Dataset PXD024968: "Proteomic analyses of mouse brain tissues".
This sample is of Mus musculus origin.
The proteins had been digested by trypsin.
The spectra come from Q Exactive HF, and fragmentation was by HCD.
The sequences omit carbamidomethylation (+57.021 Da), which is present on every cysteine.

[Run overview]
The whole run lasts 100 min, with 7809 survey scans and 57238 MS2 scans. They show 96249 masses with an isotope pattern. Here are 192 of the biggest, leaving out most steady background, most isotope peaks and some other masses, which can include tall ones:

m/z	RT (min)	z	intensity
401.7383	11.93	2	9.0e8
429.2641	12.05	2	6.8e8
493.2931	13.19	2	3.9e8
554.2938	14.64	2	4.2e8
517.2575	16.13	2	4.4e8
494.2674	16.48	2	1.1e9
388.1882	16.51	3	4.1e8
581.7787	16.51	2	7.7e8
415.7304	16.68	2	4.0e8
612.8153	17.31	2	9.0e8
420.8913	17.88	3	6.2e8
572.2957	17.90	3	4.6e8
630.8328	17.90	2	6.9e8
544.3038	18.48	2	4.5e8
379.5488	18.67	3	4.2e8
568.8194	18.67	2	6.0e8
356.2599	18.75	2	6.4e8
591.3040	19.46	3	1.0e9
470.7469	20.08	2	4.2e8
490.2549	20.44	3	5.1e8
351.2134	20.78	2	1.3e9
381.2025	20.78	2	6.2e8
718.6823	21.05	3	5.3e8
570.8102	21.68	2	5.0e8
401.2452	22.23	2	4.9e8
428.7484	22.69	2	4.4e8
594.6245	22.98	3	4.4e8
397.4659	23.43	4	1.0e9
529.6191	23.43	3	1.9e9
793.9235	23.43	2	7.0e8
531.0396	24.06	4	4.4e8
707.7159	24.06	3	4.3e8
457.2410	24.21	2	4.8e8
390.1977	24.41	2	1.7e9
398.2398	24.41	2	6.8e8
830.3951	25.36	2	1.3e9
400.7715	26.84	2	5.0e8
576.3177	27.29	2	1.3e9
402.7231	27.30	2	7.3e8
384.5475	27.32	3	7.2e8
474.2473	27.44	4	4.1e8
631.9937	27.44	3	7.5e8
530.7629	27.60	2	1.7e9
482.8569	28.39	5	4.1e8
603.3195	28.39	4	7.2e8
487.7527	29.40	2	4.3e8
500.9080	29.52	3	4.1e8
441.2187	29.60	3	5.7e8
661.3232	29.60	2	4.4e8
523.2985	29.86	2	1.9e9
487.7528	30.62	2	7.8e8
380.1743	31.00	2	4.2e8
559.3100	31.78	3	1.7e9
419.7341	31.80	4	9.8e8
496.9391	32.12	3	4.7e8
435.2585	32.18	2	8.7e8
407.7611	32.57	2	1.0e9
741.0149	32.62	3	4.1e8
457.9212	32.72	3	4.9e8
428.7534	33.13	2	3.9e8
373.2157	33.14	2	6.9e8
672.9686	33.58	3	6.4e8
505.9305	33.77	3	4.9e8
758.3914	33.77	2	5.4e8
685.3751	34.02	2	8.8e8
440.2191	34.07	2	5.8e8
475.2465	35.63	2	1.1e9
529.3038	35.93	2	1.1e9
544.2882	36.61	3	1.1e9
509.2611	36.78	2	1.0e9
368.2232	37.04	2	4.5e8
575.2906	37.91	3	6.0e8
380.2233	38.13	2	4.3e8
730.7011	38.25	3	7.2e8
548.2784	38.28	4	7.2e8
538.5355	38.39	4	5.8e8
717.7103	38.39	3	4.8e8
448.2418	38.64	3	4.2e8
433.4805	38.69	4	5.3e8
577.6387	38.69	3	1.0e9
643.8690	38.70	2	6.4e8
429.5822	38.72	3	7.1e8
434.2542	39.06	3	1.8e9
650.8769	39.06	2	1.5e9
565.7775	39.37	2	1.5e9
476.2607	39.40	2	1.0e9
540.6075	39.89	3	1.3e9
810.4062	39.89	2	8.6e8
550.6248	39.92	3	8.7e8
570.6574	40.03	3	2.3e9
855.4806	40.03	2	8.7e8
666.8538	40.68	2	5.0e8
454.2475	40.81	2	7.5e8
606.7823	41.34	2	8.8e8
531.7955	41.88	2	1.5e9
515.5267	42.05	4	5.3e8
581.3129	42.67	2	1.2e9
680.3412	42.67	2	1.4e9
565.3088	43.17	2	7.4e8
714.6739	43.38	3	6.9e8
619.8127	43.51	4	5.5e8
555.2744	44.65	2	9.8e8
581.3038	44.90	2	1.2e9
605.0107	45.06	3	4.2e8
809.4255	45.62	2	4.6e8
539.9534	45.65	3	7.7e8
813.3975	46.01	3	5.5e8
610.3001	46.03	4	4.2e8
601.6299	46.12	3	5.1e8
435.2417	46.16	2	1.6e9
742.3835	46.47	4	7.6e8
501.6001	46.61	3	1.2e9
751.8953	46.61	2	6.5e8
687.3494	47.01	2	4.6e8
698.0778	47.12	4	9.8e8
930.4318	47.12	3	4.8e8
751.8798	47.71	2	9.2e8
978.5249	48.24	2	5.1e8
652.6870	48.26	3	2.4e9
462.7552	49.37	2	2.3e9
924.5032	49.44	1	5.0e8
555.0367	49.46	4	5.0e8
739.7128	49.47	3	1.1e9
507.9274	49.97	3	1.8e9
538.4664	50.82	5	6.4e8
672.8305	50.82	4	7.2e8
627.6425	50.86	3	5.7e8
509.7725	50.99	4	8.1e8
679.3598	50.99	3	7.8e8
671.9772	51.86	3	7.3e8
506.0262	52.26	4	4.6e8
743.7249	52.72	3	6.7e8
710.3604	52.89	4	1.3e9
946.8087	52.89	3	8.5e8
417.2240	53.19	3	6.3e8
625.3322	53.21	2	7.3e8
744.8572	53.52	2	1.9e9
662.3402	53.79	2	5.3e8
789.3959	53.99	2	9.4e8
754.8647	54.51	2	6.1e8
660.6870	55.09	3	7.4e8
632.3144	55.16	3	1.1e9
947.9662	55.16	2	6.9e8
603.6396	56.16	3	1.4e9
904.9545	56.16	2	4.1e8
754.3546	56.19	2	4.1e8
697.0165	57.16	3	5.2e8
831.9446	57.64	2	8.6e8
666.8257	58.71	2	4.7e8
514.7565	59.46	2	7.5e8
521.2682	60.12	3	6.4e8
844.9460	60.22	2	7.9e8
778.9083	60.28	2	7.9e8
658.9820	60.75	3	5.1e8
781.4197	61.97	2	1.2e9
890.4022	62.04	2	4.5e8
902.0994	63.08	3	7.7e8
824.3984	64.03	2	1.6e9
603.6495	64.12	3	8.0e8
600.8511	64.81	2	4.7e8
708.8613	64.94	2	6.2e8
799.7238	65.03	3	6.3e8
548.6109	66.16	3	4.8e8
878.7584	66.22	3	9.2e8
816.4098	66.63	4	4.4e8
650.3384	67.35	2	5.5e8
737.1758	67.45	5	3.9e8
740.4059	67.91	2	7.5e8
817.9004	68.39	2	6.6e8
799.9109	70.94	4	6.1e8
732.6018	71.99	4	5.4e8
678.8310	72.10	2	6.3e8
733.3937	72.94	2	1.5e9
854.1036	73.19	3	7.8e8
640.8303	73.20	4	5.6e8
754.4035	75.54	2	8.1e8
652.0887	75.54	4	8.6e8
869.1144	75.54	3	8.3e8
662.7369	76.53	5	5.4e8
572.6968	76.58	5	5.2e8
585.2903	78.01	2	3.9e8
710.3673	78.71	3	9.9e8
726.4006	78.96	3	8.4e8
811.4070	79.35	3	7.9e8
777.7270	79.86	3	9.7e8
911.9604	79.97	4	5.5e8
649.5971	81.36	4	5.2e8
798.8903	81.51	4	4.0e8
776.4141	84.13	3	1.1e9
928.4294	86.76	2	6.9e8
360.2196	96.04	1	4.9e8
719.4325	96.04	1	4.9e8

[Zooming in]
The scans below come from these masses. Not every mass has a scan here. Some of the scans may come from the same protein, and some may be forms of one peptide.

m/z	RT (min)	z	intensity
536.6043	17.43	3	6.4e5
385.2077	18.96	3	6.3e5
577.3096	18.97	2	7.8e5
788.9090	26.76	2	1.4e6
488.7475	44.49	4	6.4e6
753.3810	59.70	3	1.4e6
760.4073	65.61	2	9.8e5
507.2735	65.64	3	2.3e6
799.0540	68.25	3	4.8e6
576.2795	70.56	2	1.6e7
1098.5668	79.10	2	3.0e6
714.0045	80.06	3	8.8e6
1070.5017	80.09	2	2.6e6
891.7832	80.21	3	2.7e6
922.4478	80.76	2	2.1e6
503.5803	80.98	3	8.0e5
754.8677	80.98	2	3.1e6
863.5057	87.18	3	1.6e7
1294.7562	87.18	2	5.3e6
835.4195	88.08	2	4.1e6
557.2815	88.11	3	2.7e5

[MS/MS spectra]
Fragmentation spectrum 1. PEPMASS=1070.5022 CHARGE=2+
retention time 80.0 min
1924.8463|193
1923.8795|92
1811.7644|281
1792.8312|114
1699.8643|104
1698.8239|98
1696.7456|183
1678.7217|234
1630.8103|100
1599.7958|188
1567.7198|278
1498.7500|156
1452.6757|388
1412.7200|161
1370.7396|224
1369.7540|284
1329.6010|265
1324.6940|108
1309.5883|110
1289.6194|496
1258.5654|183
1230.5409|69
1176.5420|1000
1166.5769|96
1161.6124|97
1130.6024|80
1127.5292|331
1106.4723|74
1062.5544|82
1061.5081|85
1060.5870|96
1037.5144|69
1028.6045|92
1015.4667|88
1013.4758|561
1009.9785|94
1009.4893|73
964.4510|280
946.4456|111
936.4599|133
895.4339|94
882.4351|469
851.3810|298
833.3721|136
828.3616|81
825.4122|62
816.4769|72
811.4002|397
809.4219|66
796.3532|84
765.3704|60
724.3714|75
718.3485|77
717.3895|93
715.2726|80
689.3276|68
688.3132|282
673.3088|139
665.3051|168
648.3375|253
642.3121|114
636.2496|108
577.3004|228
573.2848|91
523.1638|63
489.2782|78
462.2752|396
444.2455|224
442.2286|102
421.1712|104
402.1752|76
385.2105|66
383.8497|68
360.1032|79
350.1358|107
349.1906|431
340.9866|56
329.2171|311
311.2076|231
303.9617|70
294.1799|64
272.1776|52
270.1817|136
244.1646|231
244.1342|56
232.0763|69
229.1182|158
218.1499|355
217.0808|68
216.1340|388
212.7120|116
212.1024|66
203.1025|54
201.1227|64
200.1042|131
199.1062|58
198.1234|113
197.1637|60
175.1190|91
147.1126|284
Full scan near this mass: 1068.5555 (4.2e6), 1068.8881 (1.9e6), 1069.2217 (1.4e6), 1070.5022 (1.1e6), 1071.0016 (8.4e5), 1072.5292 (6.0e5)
Proposed sequence: SKLDEDYLYMAYADIMAK (prob. 0.99)
From: Ryanodine receptor 1 (Ryr1, E9PZQ0)
Identified fragments:
147.1126	y(1)
198.1234	b(2)-H2O
199.1062	b(2)-NH3
201.1227	y(2)-NH3
216.1340	b(2)
218.1499	y(2)
229.1182	internal LD
311.2076	b(3)-H2O
329.2171	b(3)
349.1906	y(3)
350.1358	internal YAD
360.1032	internal DED
421.1712	internal AYAD
444.2455	b(4)
462.2752	y(4)
523.1638	internal DEDY
573.2848	b(5)
577.3004	y(5)
648.3375	y(6)
665.3051	b(11)++
688.3132	b(6)
811.4002	y(7)
833.3721	b(7)-H2O
851.3810	b(7)
882.4351	y(8)
936.4599	a(8)
946.4456	b(8)-H2O
964.4510	b(8)
1013.4758	y(9)
1061.5081	p-H2O++
1127.5292	b(9)
1176.5420	y(10)
1258.5654	b(10)
1289.6194	y(11)
1329.6010	b(11)
1452.6757	y(12)
1567.7198	y(13)
1678.7217	b(14)
1696.7456	y(14)
1811.7644	y(15)
1924.8463	y(16)

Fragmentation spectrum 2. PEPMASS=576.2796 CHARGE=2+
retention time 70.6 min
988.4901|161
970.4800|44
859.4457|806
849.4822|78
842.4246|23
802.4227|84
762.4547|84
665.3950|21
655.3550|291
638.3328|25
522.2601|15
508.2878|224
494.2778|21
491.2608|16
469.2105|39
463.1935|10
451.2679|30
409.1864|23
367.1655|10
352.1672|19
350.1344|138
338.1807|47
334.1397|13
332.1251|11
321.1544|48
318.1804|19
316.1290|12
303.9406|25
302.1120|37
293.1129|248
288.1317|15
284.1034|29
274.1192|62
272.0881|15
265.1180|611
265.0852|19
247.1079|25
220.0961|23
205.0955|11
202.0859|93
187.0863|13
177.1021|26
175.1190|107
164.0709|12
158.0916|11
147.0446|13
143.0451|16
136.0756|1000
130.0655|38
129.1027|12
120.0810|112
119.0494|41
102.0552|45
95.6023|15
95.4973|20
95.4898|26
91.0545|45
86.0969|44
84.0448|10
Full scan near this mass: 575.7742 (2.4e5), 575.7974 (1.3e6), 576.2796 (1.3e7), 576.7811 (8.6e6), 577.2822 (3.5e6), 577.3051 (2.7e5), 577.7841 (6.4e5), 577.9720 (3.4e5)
Proposed sequence: YEGFFGLYR (prob. 0.99)
From: Electrogenic aspartate/glutamate antiporter SLC25A12, mitochondrial (Slc25a12, Q8BH59) (or a close relative)
Identified fragments:
84.0448	immonium E-H2O
86.0969	immonium L/I
102.0552	immonium E
120.0810	immonium F
136.0756	immonium Y
158.0916	y(1)-NH3
175.1190	y(1)
177.1021	internal GF-CO
205.0955	internal GF
265.1180	a(2)
293.1129	b(2)
316.1290	internal EGF-H2O
318.1804	internal FGL
321.1544	y(2)-NH3
332.1251	b(3)-H2O
334.1397	internal EGF
338.1807	y(2)
350.1344	b(3)
352.1672	internal GFF
409.1864	internal GFFG
451.2679	y(3)
491.2608	y(4)-NH3
508.2878	y(4)
638.3328	y(5)-NH3
655.3550	y(5)
802.4227	y(6)
842.4246	y(7)-NH3
859.4457	y(7)
970.4800	y(8)-H2O
988.4901	y(8)

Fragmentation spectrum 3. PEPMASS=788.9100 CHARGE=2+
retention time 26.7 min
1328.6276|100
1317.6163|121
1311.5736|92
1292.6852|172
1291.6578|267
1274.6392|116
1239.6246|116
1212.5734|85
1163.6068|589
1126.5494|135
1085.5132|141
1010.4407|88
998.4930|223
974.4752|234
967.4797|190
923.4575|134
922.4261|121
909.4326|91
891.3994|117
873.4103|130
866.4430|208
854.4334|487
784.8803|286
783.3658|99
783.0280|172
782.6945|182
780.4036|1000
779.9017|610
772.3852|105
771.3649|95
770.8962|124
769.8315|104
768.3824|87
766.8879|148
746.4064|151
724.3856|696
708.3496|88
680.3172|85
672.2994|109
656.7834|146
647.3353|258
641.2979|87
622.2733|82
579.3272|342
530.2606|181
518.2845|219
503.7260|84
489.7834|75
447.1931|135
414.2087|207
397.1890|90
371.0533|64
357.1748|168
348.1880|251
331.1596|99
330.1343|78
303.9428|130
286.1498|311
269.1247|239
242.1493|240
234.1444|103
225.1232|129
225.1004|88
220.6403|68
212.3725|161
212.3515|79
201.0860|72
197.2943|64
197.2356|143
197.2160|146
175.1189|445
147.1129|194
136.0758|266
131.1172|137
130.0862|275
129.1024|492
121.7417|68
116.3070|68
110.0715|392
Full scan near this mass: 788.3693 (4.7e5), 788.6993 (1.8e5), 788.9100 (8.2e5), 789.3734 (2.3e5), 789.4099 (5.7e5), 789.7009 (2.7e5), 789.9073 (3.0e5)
Proposed sequence: ERQPVTGTEGALYR (prob. 0.99)
From: LIM and cysteine-rich domains protein 1 (Lmcd1, Q8VEE1)
Identified fragments:
136.0758	immonium Y
175.1189	y(1)
242.1493	internal GAL
269.1247	b(2)-NH3
286.1498	b(2)
397.1890	b(3)-NH3
414.2087	b(3)
579.3272	y(5)
724.3856	y(13)++
779.9017	p-H2O++
780.4036	p-NH3++
866.4430	y(8)
967.4797	y(9)
998.4930	b(9)
1126.5494	b(11)
1163.6068	y(11)
1239.6246	b(12)
1274.6392	y(12)-NH3
1291.6578	y(12)

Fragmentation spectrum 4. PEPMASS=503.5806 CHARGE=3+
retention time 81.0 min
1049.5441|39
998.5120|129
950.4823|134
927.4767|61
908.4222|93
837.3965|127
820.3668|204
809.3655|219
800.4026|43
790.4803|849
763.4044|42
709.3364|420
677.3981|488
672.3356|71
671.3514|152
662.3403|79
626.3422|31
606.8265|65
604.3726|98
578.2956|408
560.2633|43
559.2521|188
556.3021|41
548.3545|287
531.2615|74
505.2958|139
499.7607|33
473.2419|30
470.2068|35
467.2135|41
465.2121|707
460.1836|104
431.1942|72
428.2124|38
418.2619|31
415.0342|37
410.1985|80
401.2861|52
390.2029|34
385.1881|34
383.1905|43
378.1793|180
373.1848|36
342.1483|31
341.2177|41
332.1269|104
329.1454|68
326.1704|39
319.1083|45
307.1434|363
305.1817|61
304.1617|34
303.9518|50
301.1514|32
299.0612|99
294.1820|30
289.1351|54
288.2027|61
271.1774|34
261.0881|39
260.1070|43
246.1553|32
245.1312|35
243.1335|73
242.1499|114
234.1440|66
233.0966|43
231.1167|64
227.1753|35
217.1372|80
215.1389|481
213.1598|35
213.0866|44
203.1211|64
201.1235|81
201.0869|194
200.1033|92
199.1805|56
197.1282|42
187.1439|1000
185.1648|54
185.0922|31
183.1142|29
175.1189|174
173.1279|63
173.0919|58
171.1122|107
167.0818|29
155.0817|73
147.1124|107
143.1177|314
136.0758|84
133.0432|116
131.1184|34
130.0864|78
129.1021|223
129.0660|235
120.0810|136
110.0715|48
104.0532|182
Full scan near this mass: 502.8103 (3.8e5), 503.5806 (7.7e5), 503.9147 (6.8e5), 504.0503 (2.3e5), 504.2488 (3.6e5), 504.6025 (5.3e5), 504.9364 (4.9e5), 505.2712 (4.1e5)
Proposed sequence: GAAEMVLQMISACK (prob. 0.99)
From: Ryanodine receptor 1 (Ryr1, E9PZQ0)
Identified fragments:
104.0532	immonium M
129.0660	b(2)
129.1021	y(1)-H2O
130.0864	y(1)-NH3
133.0432	immonium C(cam)
147.1124	y(1)
200.1033	b(3)
289.1351	y(2)-H2O
301.1514	a(4)
307.1434	y(2)
319.1083	internal SAC
329.1454	b(4)
332.1269	internal AEM
341.2177	internal VLQ
378.1793	y(3)
410.1985	y(7)-H2O++
431.1942	internal AEMV
460.1836	b(5)
465.2121	y(4)
473.2419	internal EMVL
531.2615	a(6)
559.2521	b(6)
578.2956	y(5)
672.3356	b(7)
709.3364	y(6)
800.4026	b(8)
820.3668	y(7)-NH3
837.3965	y(7)
950.4823	y(8)
1049.5441	y(9)
Probable co-eluting peptide: TLIEFLLR (2+, m/z 502.81): y(1) 175.1189, b(2) 215.1389, y(2) 288.2027, y(3) 401.2861, y(4) 548.3545, y(5) 677.3981, y(6) 790.4803

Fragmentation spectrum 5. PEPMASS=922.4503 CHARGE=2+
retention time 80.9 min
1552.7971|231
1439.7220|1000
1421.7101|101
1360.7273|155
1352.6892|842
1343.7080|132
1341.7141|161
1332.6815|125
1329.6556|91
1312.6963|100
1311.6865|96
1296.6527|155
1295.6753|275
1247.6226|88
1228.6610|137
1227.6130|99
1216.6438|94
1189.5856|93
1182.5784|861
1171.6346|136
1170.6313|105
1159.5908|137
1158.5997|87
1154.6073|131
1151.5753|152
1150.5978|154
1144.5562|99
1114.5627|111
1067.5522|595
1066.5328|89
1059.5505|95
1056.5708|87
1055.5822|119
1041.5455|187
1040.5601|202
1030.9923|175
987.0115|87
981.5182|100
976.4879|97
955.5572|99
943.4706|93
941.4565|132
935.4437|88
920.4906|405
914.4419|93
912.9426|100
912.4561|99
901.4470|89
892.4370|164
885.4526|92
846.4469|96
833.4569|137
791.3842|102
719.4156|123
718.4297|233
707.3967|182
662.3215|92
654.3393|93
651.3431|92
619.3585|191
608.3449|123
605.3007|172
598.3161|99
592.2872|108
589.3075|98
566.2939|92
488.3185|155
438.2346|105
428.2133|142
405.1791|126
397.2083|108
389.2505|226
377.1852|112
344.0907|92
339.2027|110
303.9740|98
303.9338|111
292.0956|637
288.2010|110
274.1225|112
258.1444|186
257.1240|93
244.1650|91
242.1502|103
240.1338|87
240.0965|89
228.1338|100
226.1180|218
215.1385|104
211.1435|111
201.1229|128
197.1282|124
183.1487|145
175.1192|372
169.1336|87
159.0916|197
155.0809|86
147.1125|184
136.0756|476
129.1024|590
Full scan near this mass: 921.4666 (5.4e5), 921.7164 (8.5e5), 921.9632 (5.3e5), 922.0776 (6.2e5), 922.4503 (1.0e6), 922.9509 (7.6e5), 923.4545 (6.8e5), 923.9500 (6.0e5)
Proposed sequence: SGM(ox)ISGLDFSDVMVTIR (prob. 0.99)
From: Electrogenic aspartate/glutamate antiporter SLC25A12, mitochondrial (Slc25a12, Q8BH59)
Identified fragments:
175.1192	y(1)
240.1338	internal ISG-H2O
258.1444	internal ISG
288.2010	y(2)
292.0956	b(3)
377.1852	a(4)
389.2505	y(3)
405.1791	b(4)
428.2133	b(5)-CH4SO
488.3185	y(4)
598.3161	b(7)-CH4SO
619.3585	y(5)
662.3215	b(7)
718.4297	y(6)
833.4569	y(7)
920.4906	y(8)
1067.5522	y(9)
1182.5784	y(10)
1295.6753	y(11)
1352.6892	y(12)
1421.7101	y(13)-H2O
1439.7220	y(13)
1552.7971	y(14)

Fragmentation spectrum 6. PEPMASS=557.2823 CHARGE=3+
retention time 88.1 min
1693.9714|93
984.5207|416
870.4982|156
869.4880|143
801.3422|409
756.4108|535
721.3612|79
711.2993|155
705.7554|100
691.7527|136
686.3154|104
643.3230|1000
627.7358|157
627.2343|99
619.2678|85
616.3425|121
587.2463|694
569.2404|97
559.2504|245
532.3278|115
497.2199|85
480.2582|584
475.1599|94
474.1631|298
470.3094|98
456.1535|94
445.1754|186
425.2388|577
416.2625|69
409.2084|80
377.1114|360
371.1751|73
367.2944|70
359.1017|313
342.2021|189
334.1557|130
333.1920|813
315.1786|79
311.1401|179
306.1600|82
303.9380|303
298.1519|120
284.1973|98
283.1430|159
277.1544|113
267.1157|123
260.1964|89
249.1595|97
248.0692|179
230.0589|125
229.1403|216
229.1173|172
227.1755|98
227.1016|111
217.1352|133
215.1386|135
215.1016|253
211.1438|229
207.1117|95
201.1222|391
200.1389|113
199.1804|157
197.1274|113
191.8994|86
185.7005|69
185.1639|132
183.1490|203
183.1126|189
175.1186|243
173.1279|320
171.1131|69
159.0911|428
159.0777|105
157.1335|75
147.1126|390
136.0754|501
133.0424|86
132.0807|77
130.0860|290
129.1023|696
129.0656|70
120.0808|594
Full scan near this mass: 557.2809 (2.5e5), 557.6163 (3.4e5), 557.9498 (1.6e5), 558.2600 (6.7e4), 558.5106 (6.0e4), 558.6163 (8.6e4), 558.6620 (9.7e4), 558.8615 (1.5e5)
Proposed sequence: CSEPLVDLIYFWK (prob. 0.99)
From: LIM and cysteine-rich domains protein 1 (Lmcd1, Q8VEE1)
Identified fragments:
120.0808	immonium F
129.1023	y(1)-H2O
130.0860	y(1)-NH3
133.0424	a(1)
136.0754	immonium Y
147.1126	y(1)
159.0911	immonium W
183.1490	internal PL-CO
199.1804	internal LI-CO
201.1222	internal DL-CO
211.1438	internal PL
215.1016	internal VD
227.1016	internal EP
227.1755	internal LI
229.1173	internal DL
230.0589	b(2)-H2O
248.0692	b(2)
249.1595	internal IY-CO
277.1544	internal IY
283.1430	internal YF-CO
306.1600	internal FW-CO
311.1401	internal YF
315.1786	y(2)-H2O
333.1920	y(2)
334.1557	internal FW
342.2021	internal DLI
359.1017	b(3)-H2O
377.1114	b(3)
425.2388	internal PLVD
456.1535	b(4)-H2O
474.1631	b(4)
480.2582	y(3)
497.2199	internal YFW
559.2504	a(5)
569.2404	b(5)-H2O
587.2463	b(5)
643.3230	y(4)
686.3154	b(6)
756.4108	y(5)
801.3422	b(7)
869.4880	y(6)
870.4982	y(6) iso1
984.5207	y(7)

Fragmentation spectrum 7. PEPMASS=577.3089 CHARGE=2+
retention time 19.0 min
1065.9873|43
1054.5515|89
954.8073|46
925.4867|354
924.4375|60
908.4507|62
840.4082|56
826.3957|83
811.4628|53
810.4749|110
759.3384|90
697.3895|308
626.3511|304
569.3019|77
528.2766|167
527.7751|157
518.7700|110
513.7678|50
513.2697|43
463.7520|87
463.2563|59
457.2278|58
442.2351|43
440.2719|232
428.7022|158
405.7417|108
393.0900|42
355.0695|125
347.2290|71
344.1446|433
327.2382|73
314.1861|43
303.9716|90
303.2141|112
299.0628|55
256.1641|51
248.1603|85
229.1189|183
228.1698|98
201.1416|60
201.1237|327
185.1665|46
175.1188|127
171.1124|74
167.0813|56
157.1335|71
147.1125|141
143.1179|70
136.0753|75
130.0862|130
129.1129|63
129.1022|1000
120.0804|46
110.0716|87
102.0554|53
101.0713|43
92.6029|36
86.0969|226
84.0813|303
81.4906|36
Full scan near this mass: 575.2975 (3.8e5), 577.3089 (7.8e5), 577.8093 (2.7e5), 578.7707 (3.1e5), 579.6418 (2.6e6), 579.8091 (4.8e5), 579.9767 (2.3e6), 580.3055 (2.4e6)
Proposed sequence: VEDLAWHRK (prob. 0.99)
From: LIM and cysteine-rich domains protein 1 (Lmcd1, Q8VEE1)
Identified fragments:
84.0813	immonium K-NH3
86.0969	immonium L/I
102.0554	immonium E
110.0716	immonium H
129.1022	y(1)-H2O
129.1129	immonium R
130.0862	y(1)-NH3
147.1125	y(1)
201.1237	a(2)
229.1189	b(2)
303.2141	y(2)
344.1446	b(3)
405.7417	y(6)++
440.2719	y(3)
457.2278	b(4)
463.2563	y(7)++
518.7700	y(8)-H2O++
527.7751	y(8)++
528.2766	y(8)++ iso1
626.3511	y(4)
697.3895	y(5)
810.4749	y(6)
925.4867	y(7)
1054.5515	y(8)

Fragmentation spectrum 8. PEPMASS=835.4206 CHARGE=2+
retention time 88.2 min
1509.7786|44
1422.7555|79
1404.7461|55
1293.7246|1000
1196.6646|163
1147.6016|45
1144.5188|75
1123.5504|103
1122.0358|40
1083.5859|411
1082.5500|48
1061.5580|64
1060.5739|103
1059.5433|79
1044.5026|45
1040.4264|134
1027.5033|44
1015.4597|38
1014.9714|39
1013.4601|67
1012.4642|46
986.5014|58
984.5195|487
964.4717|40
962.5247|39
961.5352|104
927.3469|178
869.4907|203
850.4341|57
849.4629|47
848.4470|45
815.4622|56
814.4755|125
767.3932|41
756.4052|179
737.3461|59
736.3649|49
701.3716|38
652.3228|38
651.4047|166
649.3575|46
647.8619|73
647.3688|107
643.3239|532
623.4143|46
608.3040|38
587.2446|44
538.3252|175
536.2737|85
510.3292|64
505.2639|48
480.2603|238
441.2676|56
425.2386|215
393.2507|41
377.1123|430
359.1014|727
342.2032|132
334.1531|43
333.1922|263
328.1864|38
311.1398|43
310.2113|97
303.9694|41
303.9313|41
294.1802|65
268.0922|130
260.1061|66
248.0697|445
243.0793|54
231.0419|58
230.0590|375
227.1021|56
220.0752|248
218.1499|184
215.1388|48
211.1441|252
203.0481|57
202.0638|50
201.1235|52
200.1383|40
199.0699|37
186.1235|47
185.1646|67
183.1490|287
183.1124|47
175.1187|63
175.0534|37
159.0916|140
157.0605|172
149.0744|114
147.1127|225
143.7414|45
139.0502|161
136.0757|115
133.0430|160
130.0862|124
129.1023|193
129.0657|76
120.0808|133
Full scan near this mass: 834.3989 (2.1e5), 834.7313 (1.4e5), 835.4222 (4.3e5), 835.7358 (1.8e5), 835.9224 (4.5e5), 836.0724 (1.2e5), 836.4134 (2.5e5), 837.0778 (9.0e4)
The same neutral mass as scan 6, at another charge and at about the same time. Recurring here: scan 6's b(5), y(1), y(2), y(3), y(4), y(5), y(6) and y(7).
Proposed sequence: CSEPLVDLIYFWK (prob. 0.99)
From: LIM and cysteine-rich domains protein 1 (Lmcd1, Q8VEE1)
Identified fragments:
120.0808	immonium F
129.1023	y(1)-H2O
130.0862	y(1)-NH3
133.0430	a(1)
136.0757	immonium Y
147.1127	y(1)
159.0916	immonium W
183.1490	internal PL-CO
211.1441	internal PL
220.0752	a(2)
227.1021	internal EP
230.0590	b(2)-H2O
248.0697	b(2)
310.2113	internal PLV
311.1398	internal YF
328.1864	internal LVD
333.1922	y(2)
334.1531	internal FW
342.2032	internal DLI
359.1014	b(3)-H2O
377.1123	b(3)
425.2386	internal PLVD
441.2676	internal LVDL
480.2603	y(3)
505.2639	internal DLIY
538.3252	internal PLVDL
587.2446	b(5)
643.3239	y(4)
647.3688	y(10)++
651.4047	internal PLVDLI
756.4052	y(5)
869.4907	y(6)
984.5195	y(7)
1027.5033	b(9)
1083.5859	y(8)
1196.6646	y(9)
1293.7246	y(10)
1404.7461	y(11)-H2O
1422.7555	y(11)

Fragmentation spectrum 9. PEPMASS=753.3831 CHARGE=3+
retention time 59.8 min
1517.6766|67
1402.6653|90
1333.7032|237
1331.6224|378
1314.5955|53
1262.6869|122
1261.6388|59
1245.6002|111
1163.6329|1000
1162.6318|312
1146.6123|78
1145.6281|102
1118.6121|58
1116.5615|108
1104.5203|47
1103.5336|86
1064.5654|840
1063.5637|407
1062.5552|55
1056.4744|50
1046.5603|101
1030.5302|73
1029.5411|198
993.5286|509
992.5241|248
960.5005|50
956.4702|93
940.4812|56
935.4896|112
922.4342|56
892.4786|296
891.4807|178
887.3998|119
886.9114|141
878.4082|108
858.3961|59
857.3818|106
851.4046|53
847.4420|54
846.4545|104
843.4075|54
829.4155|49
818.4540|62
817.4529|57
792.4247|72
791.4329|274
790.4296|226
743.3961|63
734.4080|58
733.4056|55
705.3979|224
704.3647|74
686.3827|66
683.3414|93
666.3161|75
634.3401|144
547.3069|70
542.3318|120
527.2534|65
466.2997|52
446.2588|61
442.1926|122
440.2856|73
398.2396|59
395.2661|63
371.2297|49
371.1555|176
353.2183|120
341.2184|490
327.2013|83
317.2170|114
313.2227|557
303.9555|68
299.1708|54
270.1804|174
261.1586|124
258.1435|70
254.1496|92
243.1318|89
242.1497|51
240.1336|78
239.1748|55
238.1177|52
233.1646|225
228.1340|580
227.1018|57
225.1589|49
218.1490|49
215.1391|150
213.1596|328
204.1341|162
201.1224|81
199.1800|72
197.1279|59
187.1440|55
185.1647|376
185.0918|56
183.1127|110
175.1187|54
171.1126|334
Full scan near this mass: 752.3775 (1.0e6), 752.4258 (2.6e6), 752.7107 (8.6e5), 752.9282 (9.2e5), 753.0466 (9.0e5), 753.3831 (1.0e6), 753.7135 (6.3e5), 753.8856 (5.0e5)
Proposed sequence: unknown
A peptide near this m/z would explain some peaks: AVGIVATTGVSTEIGK (2+, m/z 751.93): b(2) 171.1126, y(2) 204.1341, b(3) 228.1340, y(3) 317.2170, b(4) 341.2184, b(5) 440.2856, y(4) 446.2588, y(5) 547.3069, y(6) 634.3401, y(7) 733.4056, y(8) 790.4296, y(9) 891.4807, y(10) 992.5241, y(11) 1063.5637, y(12) 1162.6318

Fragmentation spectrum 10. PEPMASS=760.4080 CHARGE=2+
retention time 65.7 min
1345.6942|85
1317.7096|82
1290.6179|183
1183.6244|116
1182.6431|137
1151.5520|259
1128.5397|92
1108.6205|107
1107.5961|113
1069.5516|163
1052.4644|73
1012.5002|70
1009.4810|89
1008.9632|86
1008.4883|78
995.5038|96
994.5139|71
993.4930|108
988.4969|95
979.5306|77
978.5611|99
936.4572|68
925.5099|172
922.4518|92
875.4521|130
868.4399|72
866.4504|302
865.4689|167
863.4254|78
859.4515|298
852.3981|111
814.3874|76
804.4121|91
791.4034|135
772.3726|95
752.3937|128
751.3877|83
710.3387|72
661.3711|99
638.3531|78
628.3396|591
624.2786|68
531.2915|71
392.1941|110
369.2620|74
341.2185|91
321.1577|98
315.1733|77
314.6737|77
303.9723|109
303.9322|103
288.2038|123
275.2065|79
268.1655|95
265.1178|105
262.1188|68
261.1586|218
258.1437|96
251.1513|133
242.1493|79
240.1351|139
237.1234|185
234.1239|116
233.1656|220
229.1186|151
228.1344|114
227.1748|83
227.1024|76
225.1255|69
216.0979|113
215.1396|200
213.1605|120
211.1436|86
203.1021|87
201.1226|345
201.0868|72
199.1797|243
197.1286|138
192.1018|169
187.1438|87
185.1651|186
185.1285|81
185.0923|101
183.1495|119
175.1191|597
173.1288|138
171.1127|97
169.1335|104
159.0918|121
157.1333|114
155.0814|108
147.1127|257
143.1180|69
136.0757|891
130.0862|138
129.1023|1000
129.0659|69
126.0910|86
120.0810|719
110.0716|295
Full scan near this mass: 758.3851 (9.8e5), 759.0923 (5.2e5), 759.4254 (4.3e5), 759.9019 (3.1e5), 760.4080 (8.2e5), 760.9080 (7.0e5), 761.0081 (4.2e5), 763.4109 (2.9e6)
Against scan 2, the neutral mass is about 368.26 Da heavier. The peaks in common include that scan's y(1), y(7) and y(8). Moved by the same mass: that scan's b(2) to 661.3711 (b(5) here).
Proposed sequence: VLRYEGFFGLYR (prob. 0.99)
From: Electrogenic aspartate/glutamate antiporter SLC25A12, mitochondrial (Slc25a12, Q8BH59) (or a close relative)
Identified fragments:
120.0810	immonium F
136.0757	immonium Y
175.1191	y(1)
185.1651	a(2)
213.1605	b(2)
321.1577	y(2)-NH3
369.2620	b(3)
661.3711	b(5)
751.3877	p-H2O++
859.4515	y(7)
865.4689	b(7)
988.4969	y(8)
994.5139	b(8)-H2O
995.5038	b(8)-NH3
1069.5516	b(9)
1151.5520	y(9)
1182.6431	b(10)
1290.6179	y(10)-NH3
1317.7096	a(11)
1345.6942	b(11)

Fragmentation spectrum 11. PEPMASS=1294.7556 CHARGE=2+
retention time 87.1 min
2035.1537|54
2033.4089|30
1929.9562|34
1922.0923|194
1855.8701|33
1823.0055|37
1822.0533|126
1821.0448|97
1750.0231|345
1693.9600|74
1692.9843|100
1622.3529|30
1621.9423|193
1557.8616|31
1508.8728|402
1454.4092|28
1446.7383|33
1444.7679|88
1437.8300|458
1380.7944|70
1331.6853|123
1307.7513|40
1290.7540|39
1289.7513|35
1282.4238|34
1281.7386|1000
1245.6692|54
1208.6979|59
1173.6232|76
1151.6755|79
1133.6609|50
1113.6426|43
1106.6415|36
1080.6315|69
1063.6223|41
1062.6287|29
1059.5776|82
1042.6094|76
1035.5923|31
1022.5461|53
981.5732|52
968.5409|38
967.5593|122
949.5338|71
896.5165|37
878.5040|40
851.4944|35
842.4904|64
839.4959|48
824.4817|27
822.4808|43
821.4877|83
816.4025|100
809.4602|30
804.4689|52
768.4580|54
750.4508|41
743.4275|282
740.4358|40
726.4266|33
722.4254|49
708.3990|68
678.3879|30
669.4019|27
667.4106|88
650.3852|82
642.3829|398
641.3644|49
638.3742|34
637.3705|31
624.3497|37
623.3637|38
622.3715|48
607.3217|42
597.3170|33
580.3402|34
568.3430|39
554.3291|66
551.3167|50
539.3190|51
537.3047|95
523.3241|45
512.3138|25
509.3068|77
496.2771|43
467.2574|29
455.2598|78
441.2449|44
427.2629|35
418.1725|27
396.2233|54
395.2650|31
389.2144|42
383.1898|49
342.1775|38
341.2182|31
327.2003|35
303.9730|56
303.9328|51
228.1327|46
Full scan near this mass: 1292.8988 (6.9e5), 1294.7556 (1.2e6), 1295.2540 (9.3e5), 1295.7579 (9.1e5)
Proposed sequence: VGGINLLTAGALAGVPAASLVTPADVIK (prob. 0.99)
From: Electrogenic aspartate/glutamate antiporter SLC25A12, mitochondrial (Slc25a12, Q8BH59)
Identified fragments:
228.1327	internal IN
327.2003	b(4)
341.2182	internal INL
342.1775	internal GGIN
383.1898	internal PADV
441.2449	b(5)
496.2771	internal PADVI
537.3047	b(6)-NH3
539.3190	internal PAASLV
554.3291	b(6)
642.3829	y(6)
650.3852	b(7)-NH3
667.4106	b(7)
743.4275	y(7)
750.4508	b(8)-H2O
768.4580	b(8)
821.4877	b(9)-H2O
822.4808	b(9)-NH3
824.4817	y(8)-H2O
839.4959	b(9)
842.4904	y(8)
878.5040	b(10)-H2O
896.5165	b(10)
949.5338	b(11)-H2O
967.5593	b(11)
1042.6094	y(10)
1062.6287	b(12)-H2O
1063.6223	b(12)-NH3
1080.6315	b(12)
1113.6426	y(11)
1133.6609	b(13)-H2O
1151.6755	b(13)
1208.6979	b(14)
1281.7386	y(13)
1289.7513	b(15)-H2O
1290.7540	b(15)-NH3
1307.7513	b(15)
1380.7944	y(14)
1437.8300	y(15)
1508.8728	y(16)
1621.9423	y(17)
1692.9843	y(18)
1750.0231	y(19)
1821.0448	y(20)
1822.0533	y(20) iso1
1922.0923	y(21)
2035.1537	y(22)

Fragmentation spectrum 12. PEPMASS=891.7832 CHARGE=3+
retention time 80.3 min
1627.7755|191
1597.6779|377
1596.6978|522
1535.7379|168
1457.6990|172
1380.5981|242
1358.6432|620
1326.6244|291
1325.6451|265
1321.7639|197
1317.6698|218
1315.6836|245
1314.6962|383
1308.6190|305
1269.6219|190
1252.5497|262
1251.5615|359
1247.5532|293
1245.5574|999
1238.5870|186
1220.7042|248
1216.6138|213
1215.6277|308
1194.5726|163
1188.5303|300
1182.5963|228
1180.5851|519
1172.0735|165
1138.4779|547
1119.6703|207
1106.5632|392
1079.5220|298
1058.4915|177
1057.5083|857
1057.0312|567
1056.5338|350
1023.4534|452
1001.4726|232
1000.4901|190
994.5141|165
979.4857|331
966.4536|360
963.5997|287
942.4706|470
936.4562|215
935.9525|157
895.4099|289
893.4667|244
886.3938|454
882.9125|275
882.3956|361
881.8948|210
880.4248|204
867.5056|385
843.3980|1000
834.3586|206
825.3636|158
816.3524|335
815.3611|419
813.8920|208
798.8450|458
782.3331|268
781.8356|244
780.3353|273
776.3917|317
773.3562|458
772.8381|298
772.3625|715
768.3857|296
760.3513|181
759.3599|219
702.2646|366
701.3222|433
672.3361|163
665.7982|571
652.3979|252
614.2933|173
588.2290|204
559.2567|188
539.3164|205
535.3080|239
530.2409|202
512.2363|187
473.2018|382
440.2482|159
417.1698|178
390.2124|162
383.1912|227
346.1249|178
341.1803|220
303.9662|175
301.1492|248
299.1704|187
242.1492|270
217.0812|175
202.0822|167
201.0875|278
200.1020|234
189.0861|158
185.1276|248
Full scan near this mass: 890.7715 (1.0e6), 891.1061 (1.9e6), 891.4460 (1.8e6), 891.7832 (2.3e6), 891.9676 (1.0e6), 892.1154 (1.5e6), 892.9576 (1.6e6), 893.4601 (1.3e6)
Proposed sequence: TAIQAAGYPDKVVIGMDVAASEFYR via the M+1 peak (prob. 0.90)
From: Beta-enolase (Eno3, P21550)
Identified fragments:
200.1020	internal AAG
242.1492	internal VAA
341.1803	internal PDK
440.2482	internal PDKV
539.3164	internal PDKVV
614.2933	y(4)
652.3979	internal PDKVVI
701.3222	y(5)
759.3599	b(8)-NH3
772.3625	y(6)
776.3917	b(8)
843.3980	y(7)
942.4706	y(8)
1057.5083	y(9)
1188.5303	y(10)
1215.6277	b(12)
1245.5574	y(11)
1314.6962	b(13)
1358.6432	y(12)
1457.6990	y(13)

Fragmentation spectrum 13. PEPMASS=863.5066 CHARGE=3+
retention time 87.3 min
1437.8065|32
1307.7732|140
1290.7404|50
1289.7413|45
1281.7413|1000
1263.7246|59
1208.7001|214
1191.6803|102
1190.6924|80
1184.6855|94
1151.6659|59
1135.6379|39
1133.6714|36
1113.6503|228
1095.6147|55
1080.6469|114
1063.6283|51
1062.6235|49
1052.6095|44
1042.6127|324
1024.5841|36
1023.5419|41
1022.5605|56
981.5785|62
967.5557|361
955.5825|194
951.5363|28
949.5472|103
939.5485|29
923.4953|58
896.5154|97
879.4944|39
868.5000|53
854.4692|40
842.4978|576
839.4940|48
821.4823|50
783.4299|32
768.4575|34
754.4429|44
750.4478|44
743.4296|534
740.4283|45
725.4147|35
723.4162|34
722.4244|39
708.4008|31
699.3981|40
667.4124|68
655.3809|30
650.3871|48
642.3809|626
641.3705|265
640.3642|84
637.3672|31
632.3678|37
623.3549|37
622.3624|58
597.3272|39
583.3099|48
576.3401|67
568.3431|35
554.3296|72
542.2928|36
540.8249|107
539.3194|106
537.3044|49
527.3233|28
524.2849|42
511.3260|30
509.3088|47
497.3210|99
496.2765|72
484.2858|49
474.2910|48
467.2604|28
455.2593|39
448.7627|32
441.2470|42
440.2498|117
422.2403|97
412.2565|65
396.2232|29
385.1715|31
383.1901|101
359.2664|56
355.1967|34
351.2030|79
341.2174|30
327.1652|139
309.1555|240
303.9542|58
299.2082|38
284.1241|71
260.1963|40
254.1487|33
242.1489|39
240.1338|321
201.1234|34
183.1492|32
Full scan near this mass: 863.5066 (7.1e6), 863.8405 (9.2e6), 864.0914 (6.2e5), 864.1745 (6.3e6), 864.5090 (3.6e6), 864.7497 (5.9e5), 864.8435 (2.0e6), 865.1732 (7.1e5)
Same neutral mass as scan 11, in a different charge state and at about the same time. The peaks in common include scan 11's b(14), b(15), y(6), y(7), y(8), y(10), y(11) and y(13).
Proposed sequence: VGGINLLTAGALAGVPAASLVTPADVIK (prob. 0.99)
From: Electrogenic aspartate/glutamate antiporter SLC25A12, mitochondrial (Slc25a12, Q8BH59)
Identified fragments:
201.1234	internal SL
240.1338	internal PAA
242.1489	internal GAL
254.1487	internal GVP
260.1963	y(2)
284.1241	internal PAD
327.1652	internal PAAS
341.2174	internal INL
359.2664	y(3)
383.1901	internal PADV
385.1715	internal TPAD
440.2498	internal PAASL
441.2470	b(5)
474.2910	y(4)
496.2765	internal PADVI
527.3233	y(5)-H2O
537.3044	b(6)-NH3
539.3194	internal PAASLV
554.3296	b(6)
632.3678	y(13)-H2O++
641.3705	y(13)++
642.3809	y(6)
650.3871	b(7)-NH3
667.4124	b(7)
725.4147	y(7)-H2O
743.4296	y(7)
750.4478	b(8)-H2O
768.4575	b(8)
821.4823	b(9)-H2O
839.4940	b(9)
842.4978	y(8)
879.4944	b(10)-NH3
896.5154	b(10)
949.5472	b(11)-H2O
955.5825	y(9)
967.5557	b(11)
1042.6127	y(10)
1062.6235	b(12)-H2O
1063.6283	b(12)-H2O iso1
1080.6469	b(12)
1113.6503	y(11)
1133.6714	b(13)-H2O
1151.6659	b(13)
1184.6855	y(12)
1190.6924	b(14)-H2O
1191.6803	b(14)-NH3
1208.7001	b(14)
1263.7246	y(13)-H2O
1281.7413	y(13)
1290.7404	b(15)-NH3
1307.7732	b(15)

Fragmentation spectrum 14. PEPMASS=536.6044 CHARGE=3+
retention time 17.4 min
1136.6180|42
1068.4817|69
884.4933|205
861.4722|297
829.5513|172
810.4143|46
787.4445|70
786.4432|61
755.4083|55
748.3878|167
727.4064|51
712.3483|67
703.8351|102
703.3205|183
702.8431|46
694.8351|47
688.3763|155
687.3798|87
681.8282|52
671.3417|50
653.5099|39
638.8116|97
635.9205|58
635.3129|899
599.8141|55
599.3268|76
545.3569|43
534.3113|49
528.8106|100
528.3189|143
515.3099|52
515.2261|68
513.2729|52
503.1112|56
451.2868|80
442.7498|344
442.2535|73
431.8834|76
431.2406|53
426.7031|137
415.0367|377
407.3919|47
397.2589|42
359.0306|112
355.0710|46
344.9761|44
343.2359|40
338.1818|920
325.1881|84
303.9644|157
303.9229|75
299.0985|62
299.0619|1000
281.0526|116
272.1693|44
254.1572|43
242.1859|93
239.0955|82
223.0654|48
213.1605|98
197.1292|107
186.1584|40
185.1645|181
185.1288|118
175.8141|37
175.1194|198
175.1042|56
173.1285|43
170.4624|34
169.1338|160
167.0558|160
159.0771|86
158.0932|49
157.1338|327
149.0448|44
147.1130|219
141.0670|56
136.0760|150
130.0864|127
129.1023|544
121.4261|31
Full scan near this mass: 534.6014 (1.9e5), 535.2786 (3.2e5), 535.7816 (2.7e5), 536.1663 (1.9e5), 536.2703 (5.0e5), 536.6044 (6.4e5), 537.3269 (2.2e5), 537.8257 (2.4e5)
Proposed sequence: no peptide assigned

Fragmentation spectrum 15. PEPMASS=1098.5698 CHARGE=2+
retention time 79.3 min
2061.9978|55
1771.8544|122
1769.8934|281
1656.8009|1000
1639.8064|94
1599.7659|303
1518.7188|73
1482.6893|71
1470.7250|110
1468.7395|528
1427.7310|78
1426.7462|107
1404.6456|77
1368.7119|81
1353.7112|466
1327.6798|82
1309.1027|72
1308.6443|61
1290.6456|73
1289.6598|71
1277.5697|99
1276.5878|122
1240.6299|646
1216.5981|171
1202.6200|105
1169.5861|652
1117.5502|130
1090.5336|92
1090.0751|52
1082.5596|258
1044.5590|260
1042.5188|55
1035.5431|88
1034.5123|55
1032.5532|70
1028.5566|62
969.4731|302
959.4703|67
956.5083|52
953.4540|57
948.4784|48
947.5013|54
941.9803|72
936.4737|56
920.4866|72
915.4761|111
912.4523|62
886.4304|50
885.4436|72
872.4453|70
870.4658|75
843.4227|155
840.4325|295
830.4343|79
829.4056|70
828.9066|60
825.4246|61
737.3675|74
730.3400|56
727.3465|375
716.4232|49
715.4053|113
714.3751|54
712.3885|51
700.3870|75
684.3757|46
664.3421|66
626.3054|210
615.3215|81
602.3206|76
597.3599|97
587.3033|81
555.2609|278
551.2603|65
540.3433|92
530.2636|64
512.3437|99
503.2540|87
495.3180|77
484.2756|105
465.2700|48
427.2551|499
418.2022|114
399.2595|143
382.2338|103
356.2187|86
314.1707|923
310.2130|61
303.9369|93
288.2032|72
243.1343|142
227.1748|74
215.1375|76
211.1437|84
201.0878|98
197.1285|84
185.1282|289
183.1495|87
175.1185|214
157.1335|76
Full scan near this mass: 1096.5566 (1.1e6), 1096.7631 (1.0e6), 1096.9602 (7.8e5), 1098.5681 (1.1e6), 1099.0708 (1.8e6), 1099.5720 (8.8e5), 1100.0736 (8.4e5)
Proposed sequence: IAELLGMDLASLEITAHNER (prob. 0.99)
From: Ryanodine receptor 1 (Ryr1, E9PZQ0)
Identified fragments:
157.1335	a(2)
175.1185	y(1)
185.1282	b(2)
197.1285	internal IT-H2O
201.0878	internal AE
215.1375	internal IT
227.1748	internal LL
243.1343	internal EL
314.1707	b(3)
356.2187	internal ELL
399.2595	a(4)
418.2022	y(3)
427.2551	b(4)
512.3437	a(5)
540.3433	b(5)
555.2609	y(4)
597.3599	b(6)
626.3054	y(5)
727.3465	y(6)
825.4246	b(8)-H2O
828.9066	y(15)++
829.4056	y(15)++ iso1
840.4325	y(7)
843.4227	b(8)
885.4436	y(16)++
941.9803	y(17)++
956.5083	b(9)
969.4731	y(8)
1082.5596	y(9)
1169.5861	y(10)
1240.6299	y(11)
1353.7112	y(12)
1468.7395	y(13)
1599.7659	y(14)
1656.8009	y(15)
1769.8934	y(16)
Probable co-eluting peptide: RLADTSVETGSPIVLEATYSGTPPISVSWMK (3+, m/z 1098.23): y(4) 551.2603, y(6) 737.3675, b(8) 872.4453, y(8) 947.5013, y(9) 1044.5590, b(11) 1117.5502, y(11) 1202.6200, y(12) 1289.6598, b(13) 1327.6798, b(14) 1426.7462

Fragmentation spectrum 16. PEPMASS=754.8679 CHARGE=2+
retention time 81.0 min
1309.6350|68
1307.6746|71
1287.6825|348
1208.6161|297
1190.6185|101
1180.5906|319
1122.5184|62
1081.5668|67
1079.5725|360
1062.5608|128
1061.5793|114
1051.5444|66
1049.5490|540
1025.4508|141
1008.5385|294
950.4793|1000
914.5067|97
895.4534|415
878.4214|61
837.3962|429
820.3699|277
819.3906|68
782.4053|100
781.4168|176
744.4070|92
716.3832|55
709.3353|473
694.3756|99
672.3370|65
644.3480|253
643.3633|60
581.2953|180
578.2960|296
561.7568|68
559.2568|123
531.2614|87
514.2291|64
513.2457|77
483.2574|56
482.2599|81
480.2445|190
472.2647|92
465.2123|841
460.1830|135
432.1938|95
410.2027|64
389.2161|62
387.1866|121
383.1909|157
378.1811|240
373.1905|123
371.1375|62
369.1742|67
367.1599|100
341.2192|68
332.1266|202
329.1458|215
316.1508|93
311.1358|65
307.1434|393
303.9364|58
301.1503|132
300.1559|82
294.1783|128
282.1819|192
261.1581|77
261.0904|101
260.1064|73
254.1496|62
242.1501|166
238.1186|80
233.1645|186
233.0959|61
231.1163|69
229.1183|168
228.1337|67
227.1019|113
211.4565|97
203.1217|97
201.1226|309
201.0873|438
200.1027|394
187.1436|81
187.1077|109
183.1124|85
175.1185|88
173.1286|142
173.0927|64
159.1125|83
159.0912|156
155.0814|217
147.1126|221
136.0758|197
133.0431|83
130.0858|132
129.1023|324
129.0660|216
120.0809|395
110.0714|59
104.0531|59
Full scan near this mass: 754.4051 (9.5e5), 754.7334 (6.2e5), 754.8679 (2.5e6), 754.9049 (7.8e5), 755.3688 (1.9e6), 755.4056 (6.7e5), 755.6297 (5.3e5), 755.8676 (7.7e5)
Same neutral mass as scan 4, in a different charge state and at about the same time. Recurring here: that scan's y(2), y(3), y(4), y(5), y(6), y(7), y(8) and y(9).
Proposed sequence: GAAEMVLQMISACK (prob. 0.99)
From: Ryanodine receptor 1 (Ryr1, E9PZQ0)
Identified fragments:
104.0531	immonium M
129.0660	b(2)
129.1023	y(1)-H2O
130.0858	y(1)-NH3
133.0431	immonium C(cam)
147.1126	y(1)
200.1027	b(3)
301.1503	a(4)
307.1434	y(2)
311.1358	b(4)-H2O
329.1458	b(4)
332.1266	internal AEM
341.2192	internal VLQ
373.1905	internal LQM
378.1811	y(3)
432.1938	a(5)
460.1830	b(5)
465.2123	y(4)
531.2614	a(6)
559.2568	b(6)
578.2960	y(5)
644.3480	a(7)
672.3370	b(7)
709.3353	y(6)
819.3906	y(7)-H2O
820.3699	y(7)-NH3
837.3962	y(7)
950.4793	y(8)
1049.5490	y(9)
1180.5906	y(10)
1309.6350	y(11)
Probable co-eluting peptide: LSVEALNSLTGEFK (2+, m/z 754.40): b(2) 201.1226, y(4) 480.2445, y(5) 581.2953, y(6) 694.3756, y(8) 895.4534, y(9) 1008.5385, y(10) 1079.5725, y(11) 1208.6161

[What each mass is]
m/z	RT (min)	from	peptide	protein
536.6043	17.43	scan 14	unknown	-
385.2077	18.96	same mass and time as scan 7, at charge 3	VEDLAWHRK	Lmcd1
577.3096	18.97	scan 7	VEDLAWHRK	Lmcd1
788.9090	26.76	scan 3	ERQPVTGTEGALYR	Lmcd1
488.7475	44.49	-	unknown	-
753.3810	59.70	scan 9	unknown	-
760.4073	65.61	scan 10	VLRYEGFFGLYR	Slc25a12 (or a close relative)
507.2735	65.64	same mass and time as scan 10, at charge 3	VLRYEGFFGLYR	Slc25a12 (or a close relative)
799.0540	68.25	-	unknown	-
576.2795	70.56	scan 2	YEGFFGLYR	Slc25a12 (or a close relative)
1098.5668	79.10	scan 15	IAELLGMDLASLEITAHNER	Ryr1
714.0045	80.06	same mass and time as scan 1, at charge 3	SKLDEDYLYMAYADIMAK	Ryr1
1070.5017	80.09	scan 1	SKLDEDYLYMAYADIMAK	Ryr1
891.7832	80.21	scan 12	TAIQAAGYPDKVVIGMDVAASEFYR via the M+1 peak	Eno3
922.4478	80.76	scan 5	SGM(ox)ISGLDFSDVMVTIR	Slc25a12
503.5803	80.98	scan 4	GAAEMVLQMISACK	Ryr1
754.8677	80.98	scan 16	GAAEMVLQMISACK	Ryr1
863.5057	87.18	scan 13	VGGINLLTAGALAGVPAASLVTPADVIK	Slc25a12
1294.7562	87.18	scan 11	VGGINLLTAGALAGVPAASLVTPADVIK	Slc25a12
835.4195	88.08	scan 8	CSEPLVDLIYFWK	Lmcd1
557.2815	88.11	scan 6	CSEPLVDLIYFWK	Lmcd1

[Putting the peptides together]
- Scans 1, 4, 15 and 16: 3 peptides of Ryanodine receptor 1 (Ryr1, E9PZQ0). These scans cover residues 3715-3732, 3777-3790 and 4735-4754 of its 5035 residues.
- Scans 2, 5, 10, 11 and 13: 4 peptides of Electrogenic aspartate/glutamate antiporter SLC25A12, mitochondrial (Slc25a12, Q8BH59). These scans cover residues 174-190, 379-390 and 516-543 of its 677 residues. 2 of the peptides could also come from a close relative.
- Scans 3, 6, 7 and 8: 3 peptides of LIM and cysteine-rich domains protein 1 (Lmcd1, Q8VEE1). These scans cover residues 140-153, 278-290 and 323-331 of its 365 residues.